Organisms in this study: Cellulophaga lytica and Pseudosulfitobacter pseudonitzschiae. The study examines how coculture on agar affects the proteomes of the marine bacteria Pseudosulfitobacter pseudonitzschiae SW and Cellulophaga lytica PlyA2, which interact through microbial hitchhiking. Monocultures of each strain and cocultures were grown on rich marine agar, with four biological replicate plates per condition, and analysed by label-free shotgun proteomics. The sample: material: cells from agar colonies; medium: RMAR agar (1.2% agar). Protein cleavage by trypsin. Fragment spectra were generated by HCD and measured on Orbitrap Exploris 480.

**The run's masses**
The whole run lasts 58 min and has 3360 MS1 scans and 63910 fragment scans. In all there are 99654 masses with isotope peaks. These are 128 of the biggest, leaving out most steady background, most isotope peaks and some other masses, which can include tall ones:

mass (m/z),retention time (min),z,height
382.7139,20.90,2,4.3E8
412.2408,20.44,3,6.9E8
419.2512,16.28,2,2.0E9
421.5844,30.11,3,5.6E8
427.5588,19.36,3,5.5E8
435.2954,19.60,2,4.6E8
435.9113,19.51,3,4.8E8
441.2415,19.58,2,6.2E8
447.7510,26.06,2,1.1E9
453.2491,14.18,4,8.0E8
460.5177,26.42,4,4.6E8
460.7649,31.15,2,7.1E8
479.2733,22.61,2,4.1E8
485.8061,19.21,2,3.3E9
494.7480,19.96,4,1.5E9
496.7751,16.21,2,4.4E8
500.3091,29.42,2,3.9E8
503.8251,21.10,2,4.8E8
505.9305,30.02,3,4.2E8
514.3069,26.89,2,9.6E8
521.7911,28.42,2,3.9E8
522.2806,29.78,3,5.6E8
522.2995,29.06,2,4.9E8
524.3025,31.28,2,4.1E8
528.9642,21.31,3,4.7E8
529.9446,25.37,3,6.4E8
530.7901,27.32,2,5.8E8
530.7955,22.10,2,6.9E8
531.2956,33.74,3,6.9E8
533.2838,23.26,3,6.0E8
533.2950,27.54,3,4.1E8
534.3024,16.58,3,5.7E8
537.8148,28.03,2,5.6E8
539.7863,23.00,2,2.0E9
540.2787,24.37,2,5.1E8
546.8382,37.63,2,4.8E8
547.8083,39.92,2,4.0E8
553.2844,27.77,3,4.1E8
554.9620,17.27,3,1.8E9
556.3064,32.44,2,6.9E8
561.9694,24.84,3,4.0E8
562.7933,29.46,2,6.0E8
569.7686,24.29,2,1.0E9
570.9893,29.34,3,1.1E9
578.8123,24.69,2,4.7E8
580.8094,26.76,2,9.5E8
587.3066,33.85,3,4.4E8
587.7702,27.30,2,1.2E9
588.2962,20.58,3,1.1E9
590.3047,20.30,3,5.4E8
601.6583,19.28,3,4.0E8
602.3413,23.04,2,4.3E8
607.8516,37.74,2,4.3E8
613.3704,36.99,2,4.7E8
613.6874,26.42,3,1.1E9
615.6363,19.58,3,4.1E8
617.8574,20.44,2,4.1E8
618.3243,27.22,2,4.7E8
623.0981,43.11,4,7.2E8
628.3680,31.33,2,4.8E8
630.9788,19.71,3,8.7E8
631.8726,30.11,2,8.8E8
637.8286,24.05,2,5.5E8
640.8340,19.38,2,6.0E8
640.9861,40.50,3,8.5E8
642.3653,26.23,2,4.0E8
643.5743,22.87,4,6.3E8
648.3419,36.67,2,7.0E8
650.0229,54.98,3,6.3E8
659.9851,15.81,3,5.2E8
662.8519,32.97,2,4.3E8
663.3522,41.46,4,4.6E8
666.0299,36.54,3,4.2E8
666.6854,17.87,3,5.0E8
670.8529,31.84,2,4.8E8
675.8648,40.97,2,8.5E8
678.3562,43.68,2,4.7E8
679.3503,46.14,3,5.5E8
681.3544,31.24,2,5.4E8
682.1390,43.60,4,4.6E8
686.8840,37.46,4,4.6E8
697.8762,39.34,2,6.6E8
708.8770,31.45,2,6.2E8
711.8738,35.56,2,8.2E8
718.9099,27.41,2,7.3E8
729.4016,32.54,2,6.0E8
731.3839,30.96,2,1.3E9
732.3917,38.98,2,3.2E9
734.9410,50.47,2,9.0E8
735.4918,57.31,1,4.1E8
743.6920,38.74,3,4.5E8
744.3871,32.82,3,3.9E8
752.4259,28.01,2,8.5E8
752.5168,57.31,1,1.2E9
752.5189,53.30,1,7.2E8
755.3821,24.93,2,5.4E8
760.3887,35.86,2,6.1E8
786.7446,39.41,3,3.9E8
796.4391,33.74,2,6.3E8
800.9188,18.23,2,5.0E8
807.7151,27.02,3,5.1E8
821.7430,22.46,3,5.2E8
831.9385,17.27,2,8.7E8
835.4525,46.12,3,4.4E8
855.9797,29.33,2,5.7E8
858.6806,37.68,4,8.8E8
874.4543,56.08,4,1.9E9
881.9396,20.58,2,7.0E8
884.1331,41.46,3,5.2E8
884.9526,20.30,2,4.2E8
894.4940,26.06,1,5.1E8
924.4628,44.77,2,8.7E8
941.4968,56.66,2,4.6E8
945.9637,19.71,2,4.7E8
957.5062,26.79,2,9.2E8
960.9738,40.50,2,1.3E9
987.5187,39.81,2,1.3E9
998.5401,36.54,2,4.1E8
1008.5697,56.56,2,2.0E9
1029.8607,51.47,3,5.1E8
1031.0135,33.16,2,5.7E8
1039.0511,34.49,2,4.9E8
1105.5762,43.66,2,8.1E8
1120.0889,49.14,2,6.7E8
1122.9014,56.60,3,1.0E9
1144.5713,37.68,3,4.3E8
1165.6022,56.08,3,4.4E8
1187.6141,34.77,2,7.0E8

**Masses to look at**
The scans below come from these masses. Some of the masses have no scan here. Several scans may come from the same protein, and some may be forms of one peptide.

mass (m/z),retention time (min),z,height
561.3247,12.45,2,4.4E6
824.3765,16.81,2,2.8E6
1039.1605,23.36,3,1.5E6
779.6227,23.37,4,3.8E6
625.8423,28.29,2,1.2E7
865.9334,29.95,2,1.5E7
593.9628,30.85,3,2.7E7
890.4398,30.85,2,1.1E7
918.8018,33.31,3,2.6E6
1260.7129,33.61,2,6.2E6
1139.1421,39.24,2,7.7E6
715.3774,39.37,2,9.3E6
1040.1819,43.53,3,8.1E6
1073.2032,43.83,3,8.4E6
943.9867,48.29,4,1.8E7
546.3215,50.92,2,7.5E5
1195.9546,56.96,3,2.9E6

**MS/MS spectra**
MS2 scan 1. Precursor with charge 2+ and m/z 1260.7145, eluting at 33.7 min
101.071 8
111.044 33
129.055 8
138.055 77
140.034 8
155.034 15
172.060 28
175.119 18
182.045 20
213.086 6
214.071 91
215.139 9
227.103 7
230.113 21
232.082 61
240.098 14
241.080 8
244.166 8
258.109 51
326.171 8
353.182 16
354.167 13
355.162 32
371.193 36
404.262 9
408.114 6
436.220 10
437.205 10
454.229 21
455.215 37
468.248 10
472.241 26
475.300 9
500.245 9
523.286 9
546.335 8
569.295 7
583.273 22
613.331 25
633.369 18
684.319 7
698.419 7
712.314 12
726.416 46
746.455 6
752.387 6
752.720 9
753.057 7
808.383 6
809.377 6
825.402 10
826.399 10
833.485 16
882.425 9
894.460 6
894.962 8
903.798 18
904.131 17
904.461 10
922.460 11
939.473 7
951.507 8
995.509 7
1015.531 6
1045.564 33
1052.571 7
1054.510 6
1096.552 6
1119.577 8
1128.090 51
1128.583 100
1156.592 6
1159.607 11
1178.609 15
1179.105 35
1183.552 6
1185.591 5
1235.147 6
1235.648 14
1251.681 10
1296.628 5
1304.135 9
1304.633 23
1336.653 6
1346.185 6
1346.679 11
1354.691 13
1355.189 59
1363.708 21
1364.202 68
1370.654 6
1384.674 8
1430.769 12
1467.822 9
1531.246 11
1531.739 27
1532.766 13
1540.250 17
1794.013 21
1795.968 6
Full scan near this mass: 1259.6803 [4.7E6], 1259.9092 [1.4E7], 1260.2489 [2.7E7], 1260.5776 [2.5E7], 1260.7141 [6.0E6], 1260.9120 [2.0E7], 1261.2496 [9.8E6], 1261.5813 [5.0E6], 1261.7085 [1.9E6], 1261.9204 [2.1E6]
Sequences that fit:
- VLRPNRGLMTRPTVKEVYAYR selected as M+1: 0.30
Assigned peaks:
y9: 1128.58
y10(2+): 613.33
y1: 175.12
precursor-NH3(2+): 1251.68

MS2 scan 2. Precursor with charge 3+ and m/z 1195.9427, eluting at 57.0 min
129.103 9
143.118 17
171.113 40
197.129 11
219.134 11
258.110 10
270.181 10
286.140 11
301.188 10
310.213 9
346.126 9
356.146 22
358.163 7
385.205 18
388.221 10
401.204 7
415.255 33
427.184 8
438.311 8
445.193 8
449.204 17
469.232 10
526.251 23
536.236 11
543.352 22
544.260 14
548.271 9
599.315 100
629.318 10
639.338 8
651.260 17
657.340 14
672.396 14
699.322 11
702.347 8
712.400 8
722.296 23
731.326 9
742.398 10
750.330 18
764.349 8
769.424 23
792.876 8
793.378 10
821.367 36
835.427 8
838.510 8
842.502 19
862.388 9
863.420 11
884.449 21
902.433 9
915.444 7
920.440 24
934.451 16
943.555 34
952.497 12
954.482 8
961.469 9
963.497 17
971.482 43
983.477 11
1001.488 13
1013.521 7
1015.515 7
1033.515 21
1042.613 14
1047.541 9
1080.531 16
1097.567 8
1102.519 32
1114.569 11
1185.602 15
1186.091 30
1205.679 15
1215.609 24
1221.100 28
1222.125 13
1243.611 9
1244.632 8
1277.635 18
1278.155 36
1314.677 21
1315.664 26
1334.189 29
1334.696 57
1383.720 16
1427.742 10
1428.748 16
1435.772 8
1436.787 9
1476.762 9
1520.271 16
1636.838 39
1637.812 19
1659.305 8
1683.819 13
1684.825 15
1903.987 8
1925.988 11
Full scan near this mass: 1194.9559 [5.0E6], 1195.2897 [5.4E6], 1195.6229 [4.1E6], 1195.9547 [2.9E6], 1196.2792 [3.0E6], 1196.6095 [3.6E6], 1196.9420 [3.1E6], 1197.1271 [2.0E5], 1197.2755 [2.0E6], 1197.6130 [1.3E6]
Sequences that fit:
- ASGGTNTLEGLLEALSTADVQEIVLMSDGLPNSGPK selected as M+1: 0.90
Assigned peaks:
y6: 599.32
y10: 971.48
y11: 1102.52
y12: 1215.61
y8: 769.42
b14: 1314.68
y9: 884.45
b15+i: 1428.75
b11: 1001.49
b12: 1114.57
b11-H2O: 983.48
int. ADV: 286.14
y3: 301.19
b15: 1427.74
y4: 388.22
b13: 1243.61
y1-H2O: 129.10
b12-NH3: 1097.57
y7: 712.40
b8: 702.35
int. TLEG: 401.20

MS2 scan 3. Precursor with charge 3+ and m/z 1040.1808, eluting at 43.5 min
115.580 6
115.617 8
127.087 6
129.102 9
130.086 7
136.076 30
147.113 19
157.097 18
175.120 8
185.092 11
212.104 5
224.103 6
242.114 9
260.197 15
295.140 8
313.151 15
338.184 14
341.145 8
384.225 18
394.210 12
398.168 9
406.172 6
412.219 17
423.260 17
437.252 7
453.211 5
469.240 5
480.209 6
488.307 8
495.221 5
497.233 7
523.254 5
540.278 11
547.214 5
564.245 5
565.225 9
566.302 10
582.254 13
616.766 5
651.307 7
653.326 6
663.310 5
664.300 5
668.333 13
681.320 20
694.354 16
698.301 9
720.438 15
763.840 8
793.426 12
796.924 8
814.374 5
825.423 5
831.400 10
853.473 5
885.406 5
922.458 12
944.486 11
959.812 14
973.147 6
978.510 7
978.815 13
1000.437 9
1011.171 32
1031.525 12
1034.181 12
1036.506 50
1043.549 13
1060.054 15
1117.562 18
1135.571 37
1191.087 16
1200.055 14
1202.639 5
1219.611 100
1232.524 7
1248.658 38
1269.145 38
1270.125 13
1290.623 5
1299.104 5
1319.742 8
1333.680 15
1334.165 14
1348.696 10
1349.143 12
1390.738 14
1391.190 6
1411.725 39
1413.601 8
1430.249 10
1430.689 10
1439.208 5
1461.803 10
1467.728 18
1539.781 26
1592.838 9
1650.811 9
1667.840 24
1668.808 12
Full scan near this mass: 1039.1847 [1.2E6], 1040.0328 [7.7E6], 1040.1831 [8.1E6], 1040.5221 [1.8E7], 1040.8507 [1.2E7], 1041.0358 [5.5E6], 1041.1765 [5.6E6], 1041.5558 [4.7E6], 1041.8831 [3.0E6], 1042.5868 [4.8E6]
Sequences that fit:
- SPGPNEVGFDYSYIMAATQDRVPTVYIK: 0.99
Assigned peaks:
y21(2+): 1219.61
y22(2+): 1269.15
y27(3+): 1011.17
immonium Y: 136.08
b7: 681.32
y1: 147.11
y19(2+): 1117.56
a2: 157.10
y26(2+): 1467.73
y3: 423.26
y20(2+): 1191.09
y18(2+): 1060.05
y2: 260.20
y6: 720.44
y23(2+): 1333.68
y25(3+): 959.81
b22(2+): 1200.06
y26(3+): 978.82
b6: 582.25
precursor-H2O(3+): 1034.18
b2: 185.09
y25-NH3(2+): 1430.69
y13: 1461.80
int. GPNE: 398.17
y14: 1592.84
b3: 242.11
b10: 1000.44
b6-NH3: 565.23
y1-H2O: 129.10
b13: 1413.60
y8(2+): 488.31
y11: 1319.74
y14(2+): 796.92
int. PNE: 341.15
y1-NH3: 130.09
int. PNEVG: 497.23
y17(2+): 978.51
b12-H2O: 1232.52
a7: 653.33
b3-H2O: 224.10
b9: 885.41
int. PN: 212.10
b7-H2O: 663.31
int. PGPNE: 495.22
b6-H2O: 564.25
y15(2+): 853.47
b24(2+): 1299.10
b7-NH3: 664.30
b5: 453.21
y25(2+): 1439.21

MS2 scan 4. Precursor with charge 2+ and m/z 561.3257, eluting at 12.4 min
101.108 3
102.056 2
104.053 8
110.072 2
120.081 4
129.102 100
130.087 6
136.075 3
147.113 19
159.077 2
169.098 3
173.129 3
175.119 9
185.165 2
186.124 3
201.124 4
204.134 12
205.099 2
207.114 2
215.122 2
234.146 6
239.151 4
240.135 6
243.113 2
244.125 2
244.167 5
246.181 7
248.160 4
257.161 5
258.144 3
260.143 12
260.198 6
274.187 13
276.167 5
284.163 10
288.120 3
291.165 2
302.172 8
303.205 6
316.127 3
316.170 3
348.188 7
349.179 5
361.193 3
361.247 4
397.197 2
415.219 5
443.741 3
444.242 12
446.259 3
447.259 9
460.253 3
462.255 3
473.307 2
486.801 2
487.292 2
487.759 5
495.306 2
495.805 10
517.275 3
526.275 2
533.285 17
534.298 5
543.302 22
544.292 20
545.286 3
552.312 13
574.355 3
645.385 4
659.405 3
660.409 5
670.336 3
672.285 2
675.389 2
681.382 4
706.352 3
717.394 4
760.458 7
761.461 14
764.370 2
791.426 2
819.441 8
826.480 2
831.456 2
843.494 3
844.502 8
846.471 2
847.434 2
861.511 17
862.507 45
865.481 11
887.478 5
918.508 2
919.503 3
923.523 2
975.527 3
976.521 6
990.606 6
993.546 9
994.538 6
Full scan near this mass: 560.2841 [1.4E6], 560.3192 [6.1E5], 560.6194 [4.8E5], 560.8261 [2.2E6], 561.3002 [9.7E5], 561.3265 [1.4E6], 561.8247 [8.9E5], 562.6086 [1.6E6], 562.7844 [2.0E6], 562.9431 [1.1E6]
Sequences that fit:
- KQGYATGIVGK: 0.90
Assigned peaks:
y1-H2O: 129.10
y1: 147.11
precursor-H2O(2+): 552.31
y2: 204.13
y9: 865.48
y10: 993.55
b8: 819.44
y10-NH3: 976.52
y3: 303.21
b2-NH3: 240.14
y1-NH3: 130.09
b2: 257.16
b2-H2O: 239.15
y7: 645.39
a1: 101.11
b7: 706.35
y2-H2O: 186.12
b6-H2O(2+): 316.17
immonium Y: 136.08
b10: 975.53
y6: 574.36
b9: 918.51
y5: 473.31
y8-NH3: 791.43
Apparently also in the isolation window: MKTTVIVGGSK [z=2] - y2 234.15, b2 260.14, y3 291.17, y4 348.19, b3 361.19, y5 447.26, y7 659.41, y8 760.46, y9 861.51

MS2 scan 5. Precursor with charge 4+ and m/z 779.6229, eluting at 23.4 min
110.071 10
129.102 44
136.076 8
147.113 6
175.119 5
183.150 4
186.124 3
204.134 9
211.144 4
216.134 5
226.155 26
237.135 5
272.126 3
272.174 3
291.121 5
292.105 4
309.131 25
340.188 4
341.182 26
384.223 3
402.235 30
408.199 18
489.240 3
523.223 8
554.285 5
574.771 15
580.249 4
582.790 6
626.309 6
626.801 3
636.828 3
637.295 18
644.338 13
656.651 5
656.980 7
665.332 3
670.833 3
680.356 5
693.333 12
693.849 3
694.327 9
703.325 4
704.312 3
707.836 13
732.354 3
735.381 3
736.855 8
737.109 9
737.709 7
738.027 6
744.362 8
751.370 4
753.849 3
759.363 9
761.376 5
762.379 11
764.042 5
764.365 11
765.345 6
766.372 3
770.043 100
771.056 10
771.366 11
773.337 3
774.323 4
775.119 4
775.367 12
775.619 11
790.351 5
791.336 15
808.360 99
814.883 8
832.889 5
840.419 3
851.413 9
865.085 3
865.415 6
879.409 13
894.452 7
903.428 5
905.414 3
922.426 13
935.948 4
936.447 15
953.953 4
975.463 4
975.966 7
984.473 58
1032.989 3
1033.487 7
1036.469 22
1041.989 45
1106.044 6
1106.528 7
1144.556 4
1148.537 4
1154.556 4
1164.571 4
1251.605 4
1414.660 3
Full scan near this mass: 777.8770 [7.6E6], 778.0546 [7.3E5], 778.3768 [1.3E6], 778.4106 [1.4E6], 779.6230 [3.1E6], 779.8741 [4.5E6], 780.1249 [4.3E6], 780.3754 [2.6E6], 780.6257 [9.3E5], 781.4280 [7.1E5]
Sequences that fit:
- NGHVDGLDPKDPIEVDYSKNYDNQPTGK: 0.99
Assigned peaks:
y20(3+): 770.04
b8: 808.36
y17(2+): 984.47
y18(2+): 1041.99
y1-H2O: 129.10
y4: 402.24
int. PK: 226.16
int. DPK: 341.18
b3: 309.13
y9: 1036.47
b4: 408.20
b11(2+): 574.77
b8-NH3: 791.34
y25(3+): 936.45
y8: 922.43
y6: 644.34
y15(2+): 879.41
y12(2+): 707.84
precursor-NH3(4+): 775.37
b7: 693.33
precursor-NH3(4+)+i: 775.62
immonium H: 110.07
y7: 759.36
b16(2+): 851.41
y2: 204.13
y26(4+)+i: 737.11
y26(4+): 736.86
b14(2+): 744.36
b5: 523.22
y14(2+): 814.88
immonium Y: 136.08
y18-H2O(2+)+i: 1033.49
y17(3+)+i: 656.98
y17-NH3(2+): 975.97
y19(2+): 1106.04
y23(3+)+i: 865.42
y10(2+): 582.79
y1: 147.11
y13(2+): 765.35
y11(2+): 626.31
int. SK: 216.13
b3-H2O: 291.12
int. PIEVD: 554.29
y24(3+): 903.43
int. HV: 237.14
b8-H2O: 790.35
y17(3+): 656.65
y20(2+): 1154.56
b6: 580.25
y16(2+): 935.95
y10: 1164.57
y11: 1251.61
b11: 1148.54
int. PI: 211.14
int. PIE: 340.19
int. PI-CO: 183.15
precursor-H2O(4+): 775.12
y17-H2O(2+): 975.46
b3-NH3: 292.11
b9: 905.41
y2-H2O: 186.12
y4-H2O: 384.22
y23(3+): 865.09
int. VDG: 272.13
y18-H2O(2+): 1032.99
b13-H2O(2+): 670.83
y12: 1414.66

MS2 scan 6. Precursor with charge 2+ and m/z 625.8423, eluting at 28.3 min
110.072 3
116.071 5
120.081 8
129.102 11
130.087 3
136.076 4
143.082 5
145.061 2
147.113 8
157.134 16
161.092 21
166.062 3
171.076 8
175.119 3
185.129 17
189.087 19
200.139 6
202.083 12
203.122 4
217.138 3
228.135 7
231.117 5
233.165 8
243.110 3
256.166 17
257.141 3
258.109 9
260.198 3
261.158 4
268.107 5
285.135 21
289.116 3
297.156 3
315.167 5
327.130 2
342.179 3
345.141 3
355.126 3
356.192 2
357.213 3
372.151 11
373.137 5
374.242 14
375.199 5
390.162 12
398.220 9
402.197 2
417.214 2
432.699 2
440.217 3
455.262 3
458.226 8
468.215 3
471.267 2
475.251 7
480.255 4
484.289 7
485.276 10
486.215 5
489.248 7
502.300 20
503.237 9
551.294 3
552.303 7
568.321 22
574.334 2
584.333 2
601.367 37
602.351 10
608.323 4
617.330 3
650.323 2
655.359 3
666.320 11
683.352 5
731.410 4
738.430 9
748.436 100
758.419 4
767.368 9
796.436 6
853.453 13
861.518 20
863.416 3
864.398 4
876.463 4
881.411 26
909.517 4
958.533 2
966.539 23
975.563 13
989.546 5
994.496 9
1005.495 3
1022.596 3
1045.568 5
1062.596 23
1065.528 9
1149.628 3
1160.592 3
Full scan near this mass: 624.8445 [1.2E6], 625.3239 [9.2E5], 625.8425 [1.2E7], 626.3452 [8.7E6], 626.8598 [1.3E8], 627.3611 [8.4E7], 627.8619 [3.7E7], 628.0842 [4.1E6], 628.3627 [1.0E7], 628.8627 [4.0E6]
Sequences that fit:
- TSSNIFVQNLK: 0.99
Assigned peaks:
y6: 748.44
y5: 601.37
y9: 1062.60
a2: 161.09
y4: 502.30
y7: 861.52
b2: 189.09
y3: 374.24
y8: 975.56
int. SN: 202.08
b4: 390.16
y1-H2O: 129.10
b4-H2O: 372.15
y4-NH3: 485.28
b3-H2O: 258.11
y1: 147.11
b2-H2O: 171.08
immonium F: 120.08
int. IF-CO: 233.17
int. FVQN: 489.25
y4-H2O: 484.29
int. NI: 228.14
int. NI-CO: 200.14
y9-NH3: 1045.57
b4-NH3: 373.14
b5-NH3: 486.22
int. SNI: 315.17
int. IF: 261.16
y6-NH3: 731.41
y10: 1149.63
y2: 260.20
int. SSN: 289.12
int. VQN: 342.18
int. VQNL: 455.26
int. QN: 243.11
y1-NH3: 130.09
int. SNI-H2O: 297.16
y3-NH3: 357.21
precursor-NH3(2+): 617.33
int. SSNI: 402.20
int. QNL: 356.19
y8-NH3: 958.53

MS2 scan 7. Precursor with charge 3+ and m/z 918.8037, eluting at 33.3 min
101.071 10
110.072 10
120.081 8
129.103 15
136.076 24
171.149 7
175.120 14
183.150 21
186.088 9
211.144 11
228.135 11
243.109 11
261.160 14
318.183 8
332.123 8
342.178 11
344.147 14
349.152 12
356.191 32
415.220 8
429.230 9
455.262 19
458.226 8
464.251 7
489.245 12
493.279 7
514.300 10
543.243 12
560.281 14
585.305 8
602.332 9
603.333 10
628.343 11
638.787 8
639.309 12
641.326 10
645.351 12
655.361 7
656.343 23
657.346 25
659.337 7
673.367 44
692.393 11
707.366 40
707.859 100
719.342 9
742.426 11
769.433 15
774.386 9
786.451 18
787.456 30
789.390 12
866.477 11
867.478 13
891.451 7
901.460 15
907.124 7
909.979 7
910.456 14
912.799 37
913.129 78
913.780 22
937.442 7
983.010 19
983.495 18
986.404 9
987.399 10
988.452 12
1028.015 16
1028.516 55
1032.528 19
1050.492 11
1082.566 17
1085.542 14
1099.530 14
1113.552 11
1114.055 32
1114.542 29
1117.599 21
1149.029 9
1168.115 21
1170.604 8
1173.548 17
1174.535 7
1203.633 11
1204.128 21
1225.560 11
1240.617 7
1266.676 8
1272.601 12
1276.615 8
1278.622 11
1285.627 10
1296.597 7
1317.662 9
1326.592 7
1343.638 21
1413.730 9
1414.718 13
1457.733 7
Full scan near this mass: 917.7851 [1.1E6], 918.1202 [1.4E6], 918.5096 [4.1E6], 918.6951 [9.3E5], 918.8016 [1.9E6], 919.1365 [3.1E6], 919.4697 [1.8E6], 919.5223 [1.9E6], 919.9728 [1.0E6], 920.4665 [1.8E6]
Sequences that fit:
- QGYATGIVGKWHLGLGQGNVNWNER: 0.90
Assigned peaks:
precursor-NH3(3+): 913.13
precursor-H2O(3+): 912.80
immonium Y: 136.08
y20(2+): 1117.60
y22(2+)+i: 1204.13
y12: 1343.64
y21(2+): 1168.12
y18(2+): 1032.53
y17(2+): 983.01
y10: 1173.55
y1: 175.12
y8: 988.45
b3: 349.15
y22(2+): 1203.63
int. GQG: 243.11
int. GLG: 228.14
a1: 101.07
immonium H: 110.07
b12-NH3(2+): 641.33
b2: 186.09
b3-NH3: 332.12

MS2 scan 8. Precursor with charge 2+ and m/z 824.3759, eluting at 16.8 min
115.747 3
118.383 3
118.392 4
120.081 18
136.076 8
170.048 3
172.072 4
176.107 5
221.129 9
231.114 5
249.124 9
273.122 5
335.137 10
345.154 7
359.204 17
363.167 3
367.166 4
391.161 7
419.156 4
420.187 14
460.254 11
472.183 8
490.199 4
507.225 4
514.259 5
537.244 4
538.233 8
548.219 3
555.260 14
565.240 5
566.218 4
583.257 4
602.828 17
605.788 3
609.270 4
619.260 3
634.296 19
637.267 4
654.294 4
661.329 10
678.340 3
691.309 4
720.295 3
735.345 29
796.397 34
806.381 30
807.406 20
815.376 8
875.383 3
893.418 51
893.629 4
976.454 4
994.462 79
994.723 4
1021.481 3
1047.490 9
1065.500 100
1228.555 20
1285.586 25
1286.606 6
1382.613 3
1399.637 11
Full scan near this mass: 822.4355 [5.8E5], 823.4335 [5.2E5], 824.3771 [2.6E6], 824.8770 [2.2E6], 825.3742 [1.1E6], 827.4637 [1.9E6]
Sequences that fit:
- FTNGYATSATC[+71.0371]TPSR: 0.90
Assigned peaks:
y10: 1065.50
y9: 994.46
y8: 893.42
y7: 806.38
y6: 735.35
y12: 1285.59
y11: 1228.56
y5: 634.30
immonium F: 120.08
y3: 359.20
b4: 420.19
a5: 555.26
y4: 460.25
y13: 1399.64
int. NGY: 335.14
a2: 221.13
b2: 249.12
y10-H2O: 1047.49
precursor-H2O(2+): 815.38
immonium Y: 136.08
b3-H2O: 345.15
int. TNG: 273.12
b5-H2O: 565.24
b2-H2O: 231.11
b5-NH3: 566.22
y9-H2O: 976.45
y13-H2O(2+): 691.31
b6-NH3: 637.27
b6: 654.29
b5: 583.26
int. NG: 172.07
b3: 363.17
y11-H2O(2+): 605.79
y13-NH3: 1382.61

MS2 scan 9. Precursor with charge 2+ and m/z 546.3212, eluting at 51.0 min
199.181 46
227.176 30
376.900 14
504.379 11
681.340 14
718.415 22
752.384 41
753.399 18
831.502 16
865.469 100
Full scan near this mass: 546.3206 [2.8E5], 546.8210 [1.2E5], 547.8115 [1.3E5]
Sequences that fit: unidentified

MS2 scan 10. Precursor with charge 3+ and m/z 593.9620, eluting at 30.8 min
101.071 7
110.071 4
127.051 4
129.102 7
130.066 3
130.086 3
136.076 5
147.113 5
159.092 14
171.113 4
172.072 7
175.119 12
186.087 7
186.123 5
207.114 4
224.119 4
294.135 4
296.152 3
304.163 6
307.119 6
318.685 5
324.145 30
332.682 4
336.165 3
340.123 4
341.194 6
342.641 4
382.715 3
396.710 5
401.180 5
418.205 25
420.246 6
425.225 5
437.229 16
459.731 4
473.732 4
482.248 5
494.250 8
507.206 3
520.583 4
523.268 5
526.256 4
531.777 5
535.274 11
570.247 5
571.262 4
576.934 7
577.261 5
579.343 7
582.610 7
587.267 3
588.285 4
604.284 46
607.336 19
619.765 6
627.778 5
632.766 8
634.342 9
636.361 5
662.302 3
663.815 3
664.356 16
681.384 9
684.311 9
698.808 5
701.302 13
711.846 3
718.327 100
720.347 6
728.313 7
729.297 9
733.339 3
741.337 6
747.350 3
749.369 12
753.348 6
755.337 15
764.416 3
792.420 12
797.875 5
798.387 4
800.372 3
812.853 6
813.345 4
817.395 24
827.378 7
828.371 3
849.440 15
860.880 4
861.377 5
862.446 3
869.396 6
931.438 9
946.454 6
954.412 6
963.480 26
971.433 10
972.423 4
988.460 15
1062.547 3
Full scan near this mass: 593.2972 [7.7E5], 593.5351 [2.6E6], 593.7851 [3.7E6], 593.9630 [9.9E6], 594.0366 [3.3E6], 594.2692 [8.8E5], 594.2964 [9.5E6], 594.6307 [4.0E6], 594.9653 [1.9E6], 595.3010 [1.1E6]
Sequences that fit:
- WHLGLGQGNVNWNER: 0.98
Assigned peaks:
y5: 718.33
y4: 604.28
b2: 324.15
b9: 963.48
y3: 418.21
y6: 817.40
b5: 607.34
b3: 437.23
b6: 664.36
y8: 988.46
b8: 849.44
immonium W: 159.09
y5-NH3: 701.30
b7: 792.42
y1: 175.12
y8-NH3: 971.43
y7: 931.44
b4: 494.25
int. GN: 172.07
int. GQ: 186.09
immonium Q: 101.07
a5: 579.34
b9-NH3: 946.45
y2: 304.16
b9(2+): 482.25
b10(2+): 531.78
b10-NH3(2+): 523.27
b8(2+): 425.23
y3-NH3: 401.18
b7(2+): 396.71
a6: 636.36
b9-NH3(2+): 473.73
int. LG: 171.11
immonium H: 110.07
y4-NH3(2+): 294.14
b6(2+): 332.68
precursor-NH3(3+): 588.29
y12-NH3(2+): 663.82
a2: 296.15
y6-NH3: 800.37
b10: 1062.55
a7: 764.42

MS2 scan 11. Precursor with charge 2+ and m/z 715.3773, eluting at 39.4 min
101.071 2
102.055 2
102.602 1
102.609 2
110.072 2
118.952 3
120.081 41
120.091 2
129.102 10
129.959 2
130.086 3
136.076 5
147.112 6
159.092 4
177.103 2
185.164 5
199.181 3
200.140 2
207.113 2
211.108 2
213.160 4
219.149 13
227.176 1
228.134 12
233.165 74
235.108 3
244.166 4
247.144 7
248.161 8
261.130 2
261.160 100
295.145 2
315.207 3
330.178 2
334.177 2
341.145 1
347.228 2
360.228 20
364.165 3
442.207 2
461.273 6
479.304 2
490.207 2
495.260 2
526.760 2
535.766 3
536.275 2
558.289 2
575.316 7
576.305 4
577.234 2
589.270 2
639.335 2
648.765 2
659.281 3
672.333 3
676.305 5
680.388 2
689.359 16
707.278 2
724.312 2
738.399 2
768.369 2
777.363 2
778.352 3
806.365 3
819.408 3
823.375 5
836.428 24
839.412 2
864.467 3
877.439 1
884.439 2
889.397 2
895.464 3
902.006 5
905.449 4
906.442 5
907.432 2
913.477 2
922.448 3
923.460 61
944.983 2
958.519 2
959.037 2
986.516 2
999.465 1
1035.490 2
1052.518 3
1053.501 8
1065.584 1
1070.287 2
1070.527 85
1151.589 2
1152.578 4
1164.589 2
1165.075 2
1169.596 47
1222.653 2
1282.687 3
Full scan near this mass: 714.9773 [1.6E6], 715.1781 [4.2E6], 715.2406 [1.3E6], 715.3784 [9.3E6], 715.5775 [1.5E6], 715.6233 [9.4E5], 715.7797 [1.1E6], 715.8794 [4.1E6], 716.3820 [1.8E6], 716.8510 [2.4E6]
Sequences that fit:
- FLVFSFNNNVTK: 0.99
Assigned peaks:
b2: 261.16
y9: 1070.53
a2: 233.17
y8: 923.46
y10: 1169.60
immonium F: 120.08
y7: 836.43
b3: 360.23
y6: 689.36
int. VF-CO: 219.15
y1-H2O: 129.10
y9-NH3: 1053.50
y2: 248.16
y5: 575.32
int. VF: 247.14
y1: 147.11
y4: 461.27
int. LV-CO: 185.16
y10-NH3: 1152.58
int. LV: 213.16
y8-H2O: 905.45
y9-H2O: 1052.52
int. FS: 235.11
y6-NH3: 672.33
y9(2+): 535.77
y1-NH3: 130.09
y7-NH3: 819.41
y11: 1282.69
int. FS-CO: 207.11
y5-NH3: 558.29
y3: 347.23
int. NNNV: 442.21
b10-H2O: 1164.59
y10-H2O: 1151.59
int. FNNN: 490.21
int. VFS: 334.18
y9-H2O(2+): 526.76

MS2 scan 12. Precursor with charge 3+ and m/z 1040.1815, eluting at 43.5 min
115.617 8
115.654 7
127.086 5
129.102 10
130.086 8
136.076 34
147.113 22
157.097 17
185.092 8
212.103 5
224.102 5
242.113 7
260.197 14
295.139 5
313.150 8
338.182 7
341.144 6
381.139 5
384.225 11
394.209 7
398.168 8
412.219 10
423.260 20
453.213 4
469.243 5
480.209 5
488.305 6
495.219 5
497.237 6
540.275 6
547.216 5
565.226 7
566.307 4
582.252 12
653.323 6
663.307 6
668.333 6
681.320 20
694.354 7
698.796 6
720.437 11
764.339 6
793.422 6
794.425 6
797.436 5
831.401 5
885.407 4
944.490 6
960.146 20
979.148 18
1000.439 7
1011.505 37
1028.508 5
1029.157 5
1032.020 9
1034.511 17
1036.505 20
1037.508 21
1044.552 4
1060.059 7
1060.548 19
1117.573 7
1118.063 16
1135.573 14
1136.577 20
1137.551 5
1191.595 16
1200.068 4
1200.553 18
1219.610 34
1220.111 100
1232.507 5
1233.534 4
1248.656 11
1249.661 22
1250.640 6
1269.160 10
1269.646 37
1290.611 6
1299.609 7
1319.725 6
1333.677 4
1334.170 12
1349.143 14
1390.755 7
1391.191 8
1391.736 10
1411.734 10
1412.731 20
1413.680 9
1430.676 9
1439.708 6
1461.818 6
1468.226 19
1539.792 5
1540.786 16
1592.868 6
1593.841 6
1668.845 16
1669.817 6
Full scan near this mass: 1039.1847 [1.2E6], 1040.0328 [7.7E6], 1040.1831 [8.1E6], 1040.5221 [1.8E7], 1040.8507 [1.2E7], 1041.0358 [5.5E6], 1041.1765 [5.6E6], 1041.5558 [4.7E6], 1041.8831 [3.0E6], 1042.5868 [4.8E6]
Same precursor as scan 3 and at about the same time. The peaks in common include that scan's y11, y13, y14, y18(2+), y19(2+), y21(2+), y22(2+) and y23(2+).
Sequences that fit:
- SPGPNEVGFDYSYIMAATQDRVPTVYIK: 0.99
Assigned peaks:
immonium Y: 136.08
y21(2+): 1219.61
y1: 147.11
b7: 681.32
y3: 423.26
a2: 157.10
precursor-NH3(3+): 1034.51
y2: 260.20
y23(2+)+i: 1334.17
b6: 582.25
y6: 720.44
y1-H2O: 129.10
y22(2+): 1269.16
y25-NH3(2+): 1430.68
b2: 185.09
y1-NH3: 130.09
int. GPNE: 398.17
y18(2+): 1060.06
b6-NH3: 565.23
b10: 1000.44
y12: 1390.76
y19(2+): 1117.57
b3: 242.11
y8(2+): 488.31
y11: 1319.73
y13: 1461.82
a7: 653.32
int. PNEVG: 497.24
b7-H2O: 663.31
int. PNE: 341.14
y14: 1592.87
b24-NH3(2+): 1290.61
b3-H2O: 224.10
int. PGPNE: 495.22
b12-H2O: 1232.51
y23(2+): 1333.68
b5: 453.21
b22(2+): 1200.07
b9: 885.41

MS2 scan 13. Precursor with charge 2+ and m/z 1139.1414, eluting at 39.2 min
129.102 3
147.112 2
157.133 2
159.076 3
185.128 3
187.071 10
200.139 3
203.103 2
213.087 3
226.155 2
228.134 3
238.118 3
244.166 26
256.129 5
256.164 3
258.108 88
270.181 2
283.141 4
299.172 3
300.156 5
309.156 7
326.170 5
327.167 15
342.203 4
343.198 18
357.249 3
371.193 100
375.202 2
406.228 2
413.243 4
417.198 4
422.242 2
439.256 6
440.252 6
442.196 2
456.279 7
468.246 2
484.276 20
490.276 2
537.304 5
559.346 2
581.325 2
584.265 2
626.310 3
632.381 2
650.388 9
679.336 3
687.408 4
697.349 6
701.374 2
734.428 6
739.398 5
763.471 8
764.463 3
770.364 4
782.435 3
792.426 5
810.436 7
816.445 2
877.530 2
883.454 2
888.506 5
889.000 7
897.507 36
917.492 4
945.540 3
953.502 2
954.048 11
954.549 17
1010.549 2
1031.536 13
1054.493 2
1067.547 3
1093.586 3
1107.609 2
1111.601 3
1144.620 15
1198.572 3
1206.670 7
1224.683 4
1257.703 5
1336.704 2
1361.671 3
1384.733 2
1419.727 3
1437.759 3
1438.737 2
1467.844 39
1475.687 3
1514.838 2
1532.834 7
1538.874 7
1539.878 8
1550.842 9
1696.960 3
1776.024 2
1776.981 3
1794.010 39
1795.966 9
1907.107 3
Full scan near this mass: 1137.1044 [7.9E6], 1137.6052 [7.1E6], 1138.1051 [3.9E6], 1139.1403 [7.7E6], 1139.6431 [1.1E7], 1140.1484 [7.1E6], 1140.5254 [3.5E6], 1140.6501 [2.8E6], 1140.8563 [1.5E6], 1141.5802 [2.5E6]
Sequences that fit:
- DAAILPGTAPLIINTEQTTIPK: 0.99
Assigned peaks:
b4: 371.19
b3: 258.11
y13: 1467.84
y17: 1794.01
y17(2+): 897.51
y2: 244.17
b5: 484.28
a4: 343.20
y18(2+)+i: 954.55
int. PGTA: 327.17
y10: 1144.62
y9: 1031.54
y18(2+): 954.05
b2: 187.07
y14+i: 1539.88
a5: 456.28
b9: 810.44
y17-NH3(2+): 889.00
y14: 1538.87
y13(2+): 734.43
b9-H2O: 792.43
int. PGTAPL: 537.30
y11: 1257.70
int. PGT: 256.13
y17-H2O(2+): 888.51
b8: 739.40
int. TTIP: 413.24
y6: 687.41
y8: 917.49
y17-NH3: 1776.98
y1-H2O: 129.10
int. AAI: 256.16
y18-NH3(2+): 945.54
int. PGT-H2O: 238.12
y18: 1907.11
a9: 782.44
int. IN: 228.13
int. IN-CO: 200.14
a2: 159.08
y3: 357.25
int. AI: 185.13
y16: 1696.96
y2-H2O: 226.16
b6: 581.33
y5: 559.35
y1: 147.11
y7: 816.45
int. AI-CO: 157.13
int. TT: 203.10

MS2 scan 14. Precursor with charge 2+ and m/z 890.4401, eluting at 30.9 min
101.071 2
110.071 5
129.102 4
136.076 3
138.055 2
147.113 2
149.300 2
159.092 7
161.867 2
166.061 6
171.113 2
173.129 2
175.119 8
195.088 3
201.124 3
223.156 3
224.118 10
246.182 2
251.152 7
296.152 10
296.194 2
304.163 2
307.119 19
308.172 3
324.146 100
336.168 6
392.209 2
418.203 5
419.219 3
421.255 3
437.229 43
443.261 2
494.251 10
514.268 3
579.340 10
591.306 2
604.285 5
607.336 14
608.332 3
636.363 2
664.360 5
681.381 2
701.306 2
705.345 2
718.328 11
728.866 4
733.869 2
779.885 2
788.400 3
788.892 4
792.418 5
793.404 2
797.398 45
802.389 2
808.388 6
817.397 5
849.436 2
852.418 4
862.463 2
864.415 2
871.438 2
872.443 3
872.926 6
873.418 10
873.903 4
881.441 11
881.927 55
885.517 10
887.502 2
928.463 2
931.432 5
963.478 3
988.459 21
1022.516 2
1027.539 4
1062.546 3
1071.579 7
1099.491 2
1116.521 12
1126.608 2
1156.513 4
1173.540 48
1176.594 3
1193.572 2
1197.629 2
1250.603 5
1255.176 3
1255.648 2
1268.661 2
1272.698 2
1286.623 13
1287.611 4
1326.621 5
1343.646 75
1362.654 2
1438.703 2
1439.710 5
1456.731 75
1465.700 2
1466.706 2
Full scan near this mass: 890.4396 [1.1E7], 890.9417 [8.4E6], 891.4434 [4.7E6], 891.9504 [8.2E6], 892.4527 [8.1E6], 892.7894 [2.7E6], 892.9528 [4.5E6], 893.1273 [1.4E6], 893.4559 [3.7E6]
The same neutral mass as scan 10, at another charge and at about the same time. Recurring here: that scan's y1, y2, y3, y4, y5, y6, y7 and y8.
Sequences that fit:
- WHLGLGQGNVNWNER: 0.99
Assigned peaks:
b2: 324.15
y12: 1343.65
y13: 1456.73
precursor-NH3(2+): 881.93
y10: 1173.54
y14(2+): 797.40
b3: 437.23
y8: 988.46
b5: 607.34
y11: 1286.62
y9: 1116.52
y5: 718.33
precursor-H2O(2+): 881.44
b4: 494.25
a2: 296.15
a5: 579.34
y1: 175.12
immonium W: 159.09
int. HL: 251.15
immonium H: 110.07
b7: 792.42
y4: 604.29
y6: 817.40
y12-NH3: 1326.62
y13-NH3: 1439.71
y3: 418.20
b6: 664.36
y7: 931.43
y10-NH3: 1156.51
y14-NH3(2+): 788.89
y13(2+): 728.87
b11: 1176.59
b10: 1062.55
y14-H2O(2+): 788.40
int. HLG: 308.17
b3-H2O: 419.22
int. HLGL: 421.26
b9: 963.48
int. HL-CO: 223.16
y9-NH3: 1099.49
int. LG: 171.11
immonium Q: 101.07
b8: 849.44
y5-NH3: 701.31
a6: 636.36
y2: 304.16

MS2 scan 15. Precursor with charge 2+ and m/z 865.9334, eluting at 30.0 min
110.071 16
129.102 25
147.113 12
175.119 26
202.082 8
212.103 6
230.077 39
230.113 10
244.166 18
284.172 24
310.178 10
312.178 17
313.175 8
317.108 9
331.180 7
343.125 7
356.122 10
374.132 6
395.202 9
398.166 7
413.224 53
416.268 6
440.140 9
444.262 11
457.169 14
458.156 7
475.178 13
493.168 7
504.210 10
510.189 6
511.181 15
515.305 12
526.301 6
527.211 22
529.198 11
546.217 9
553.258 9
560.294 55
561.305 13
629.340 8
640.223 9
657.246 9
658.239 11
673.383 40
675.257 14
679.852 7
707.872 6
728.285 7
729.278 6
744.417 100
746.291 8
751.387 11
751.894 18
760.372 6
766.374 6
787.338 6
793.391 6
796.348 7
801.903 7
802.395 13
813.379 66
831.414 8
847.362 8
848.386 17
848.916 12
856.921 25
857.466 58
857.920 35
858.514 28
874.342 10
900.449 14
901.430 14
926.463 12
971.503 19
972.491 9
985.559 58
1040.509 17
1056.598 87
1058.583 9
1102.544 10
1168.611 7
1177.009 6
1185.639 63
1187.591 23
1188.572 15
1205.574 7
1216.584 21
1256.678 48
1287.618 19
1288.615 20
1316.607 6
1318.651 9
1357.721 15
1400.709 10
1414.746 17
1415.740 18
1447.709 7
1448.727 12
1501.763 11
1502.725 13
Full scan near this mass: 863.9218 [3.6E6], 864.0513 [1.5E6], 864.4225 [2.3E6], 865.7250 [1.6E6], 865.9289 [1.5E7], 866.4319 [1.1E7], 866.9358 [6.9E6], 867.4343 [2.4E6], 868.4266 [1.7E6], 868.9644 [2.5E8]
Sequences that fit: unidentified

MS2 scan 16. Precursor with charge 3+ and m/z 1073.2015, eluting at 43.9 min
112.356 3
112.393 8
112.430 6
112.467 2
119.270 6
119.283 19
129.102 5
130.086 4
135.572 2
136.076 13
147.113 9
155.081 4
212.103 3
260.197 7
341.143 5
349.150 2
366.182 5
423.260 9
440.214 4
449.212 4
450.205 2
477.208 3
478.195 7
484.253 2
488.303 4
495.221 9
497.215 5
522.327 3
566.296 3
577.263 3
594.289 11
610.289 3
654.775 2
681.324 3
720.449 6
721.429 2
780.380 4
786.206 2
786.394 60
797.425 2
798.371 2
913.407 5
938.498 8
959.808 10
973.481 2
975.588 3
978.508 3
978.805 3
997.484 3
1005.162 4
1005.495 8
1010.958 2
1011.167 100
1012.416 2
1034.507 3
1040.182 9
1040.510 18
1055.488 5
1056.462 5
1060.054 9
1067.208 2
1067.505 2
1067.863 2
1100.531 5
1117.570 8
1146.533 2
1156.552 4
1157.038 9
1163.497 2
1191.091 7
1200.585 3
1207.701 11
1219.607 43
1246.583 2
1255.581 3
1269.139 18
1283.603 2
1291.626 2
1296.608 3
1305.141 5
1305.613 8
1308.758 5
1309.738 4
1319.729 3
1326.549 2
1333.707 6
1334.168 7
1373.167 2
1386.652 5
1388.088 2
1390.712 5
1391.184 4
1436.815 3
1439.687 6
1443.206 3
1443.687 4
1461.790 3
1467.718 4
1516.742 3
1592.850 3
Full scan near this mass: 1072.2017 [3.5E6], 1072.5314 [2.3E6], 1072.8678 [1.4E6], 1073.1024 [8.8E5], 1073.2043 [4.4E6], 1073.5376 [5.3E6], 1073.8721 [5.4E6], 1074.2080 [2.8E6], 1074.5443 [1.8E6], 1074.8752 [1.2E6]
Relative to scan 12, the neutral mass is about 99.06 Da heavier. The peaks in common include that scan's y8(2+), y11, y13, y14, y18(2+), y19(2+), y21(2+) and y22(2+). Moved by the same mass: scan 12's b6 to 681.32 (b7 here), b7 to 780.38 (b8 here).
Sequences that fit:
- VSPGPNEVGFDYSYIMAATQDRVPTVYIK: 0.99
Assigned peaks:
y27(3+): 1011.17
y21(2+): 1219.61
y28(3+)+i: 1040.51
y22(2+): 1269.14
immonium Y: 136.08
int. PGPNEV: 594.29
int. PGPNE: 495.22
y3: 423.26
y1: 147.11
y28(3+): 1040.18
y18(2+): 1060.05
y19(2+): 1117.57
y20(2+): 1191.09
y2: 260.20
int. PNE: 341.14
y1-H2O: 129.10
int. PNEV: 440.21
y8(2+): 488.30
y26(2+): 1467.72
y1-NH3: 130.09
b8: 780.38
y17(2+): 978.51
y11: 1319.73
b7: 681.32
y8: 975.59
y13: 1461.79
y4: 522.33
y14: 1592.85
precursor-H2O(3+): 1067.21
Apparently also in the isolation window: SFDFIVKTPPAAVQLLEAAK [z=2] - b5 610.29, b8 938.50, y12 1207.70, y13 1308.76

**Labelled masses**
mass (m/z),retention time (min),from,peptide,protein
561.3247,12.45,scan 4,KQGYATGIVGK,Cerebroside-sulfatase (F0R9D9)
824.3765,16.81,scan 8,FTNGYATSATC[+71.0371]TPSR,Cerebroside-sulfatase (F0R9D9)
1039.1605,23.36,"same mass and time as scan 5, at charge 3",NGHVDGLDPKDPIEVDYSKNYDNQPTGK,Cerebroside-sulfatase (F0R9D9)
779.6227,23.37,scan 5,NGHVDGLDPKDPIEVDYSKNYDNQPTGK,Cerebroside-sulfatase (F0R9D9)
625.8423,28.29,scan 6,TSSNIFVQNLK,von Willebrand factor type A (F0RB87)
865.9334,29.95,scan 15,no label,-
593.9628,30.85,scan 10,WHLGLGQGNVNWNER,Cerebroside-sulfatase (F0R9D9)
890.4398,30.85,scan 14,WHLGLGQGNVNWNER,Cerebroside-sulfatase (F0R9D9)
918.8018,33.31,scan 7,QGYATGIVGKWHLGLGQGNVNWNER,Cerebroside-sulfatase (F0R9D9)
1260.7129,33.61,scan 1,VLRPNRGLMTRPTVKEVYAYR selected as M+1 (only a guess),-
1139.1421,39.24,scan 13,DAAILPGTAPLIINTEQTTIPK,Cerebroside-sulfatase (F0R9D9)
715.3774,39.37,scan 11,FLVFSFNNNVTK,von Willebrand factor type A (F0RB87)
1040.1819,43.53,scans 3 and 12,SPGPNEVGFDYSYIMAATQDRVPTVYIK,Cerebroside-sulfatase (F0R9D9)
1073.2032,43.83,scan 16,VSPGPNEVGFDYSYIMAATQDRVPTVYIK,Cerebroside-sulfatase (F0R9D9)
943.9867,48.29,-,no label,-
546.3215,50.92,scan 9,no label,-
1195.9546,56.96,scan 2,ASGGTNTLEGLLEALSTADVQEIVLMSDGLPNSGPK selected as M+1,von Willebrand factor type A (F0RB87)

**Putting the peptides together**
- Scans 2, 6 and 11: 3 peptides of von Willebrand factor type A (Celly_0654, F0RB87). These scans cover residues 118-129 and 143-189 of its 235 residues.
- Scans 3, 4, 5, 7, 8, 10, 12, 13, 14 and 16: 8 peptides of Cerebroside-sulfatase (Celly_0426, F0R9D9). These scans cover residues 87-101, 115-136 and 140-222 of its 531 residues.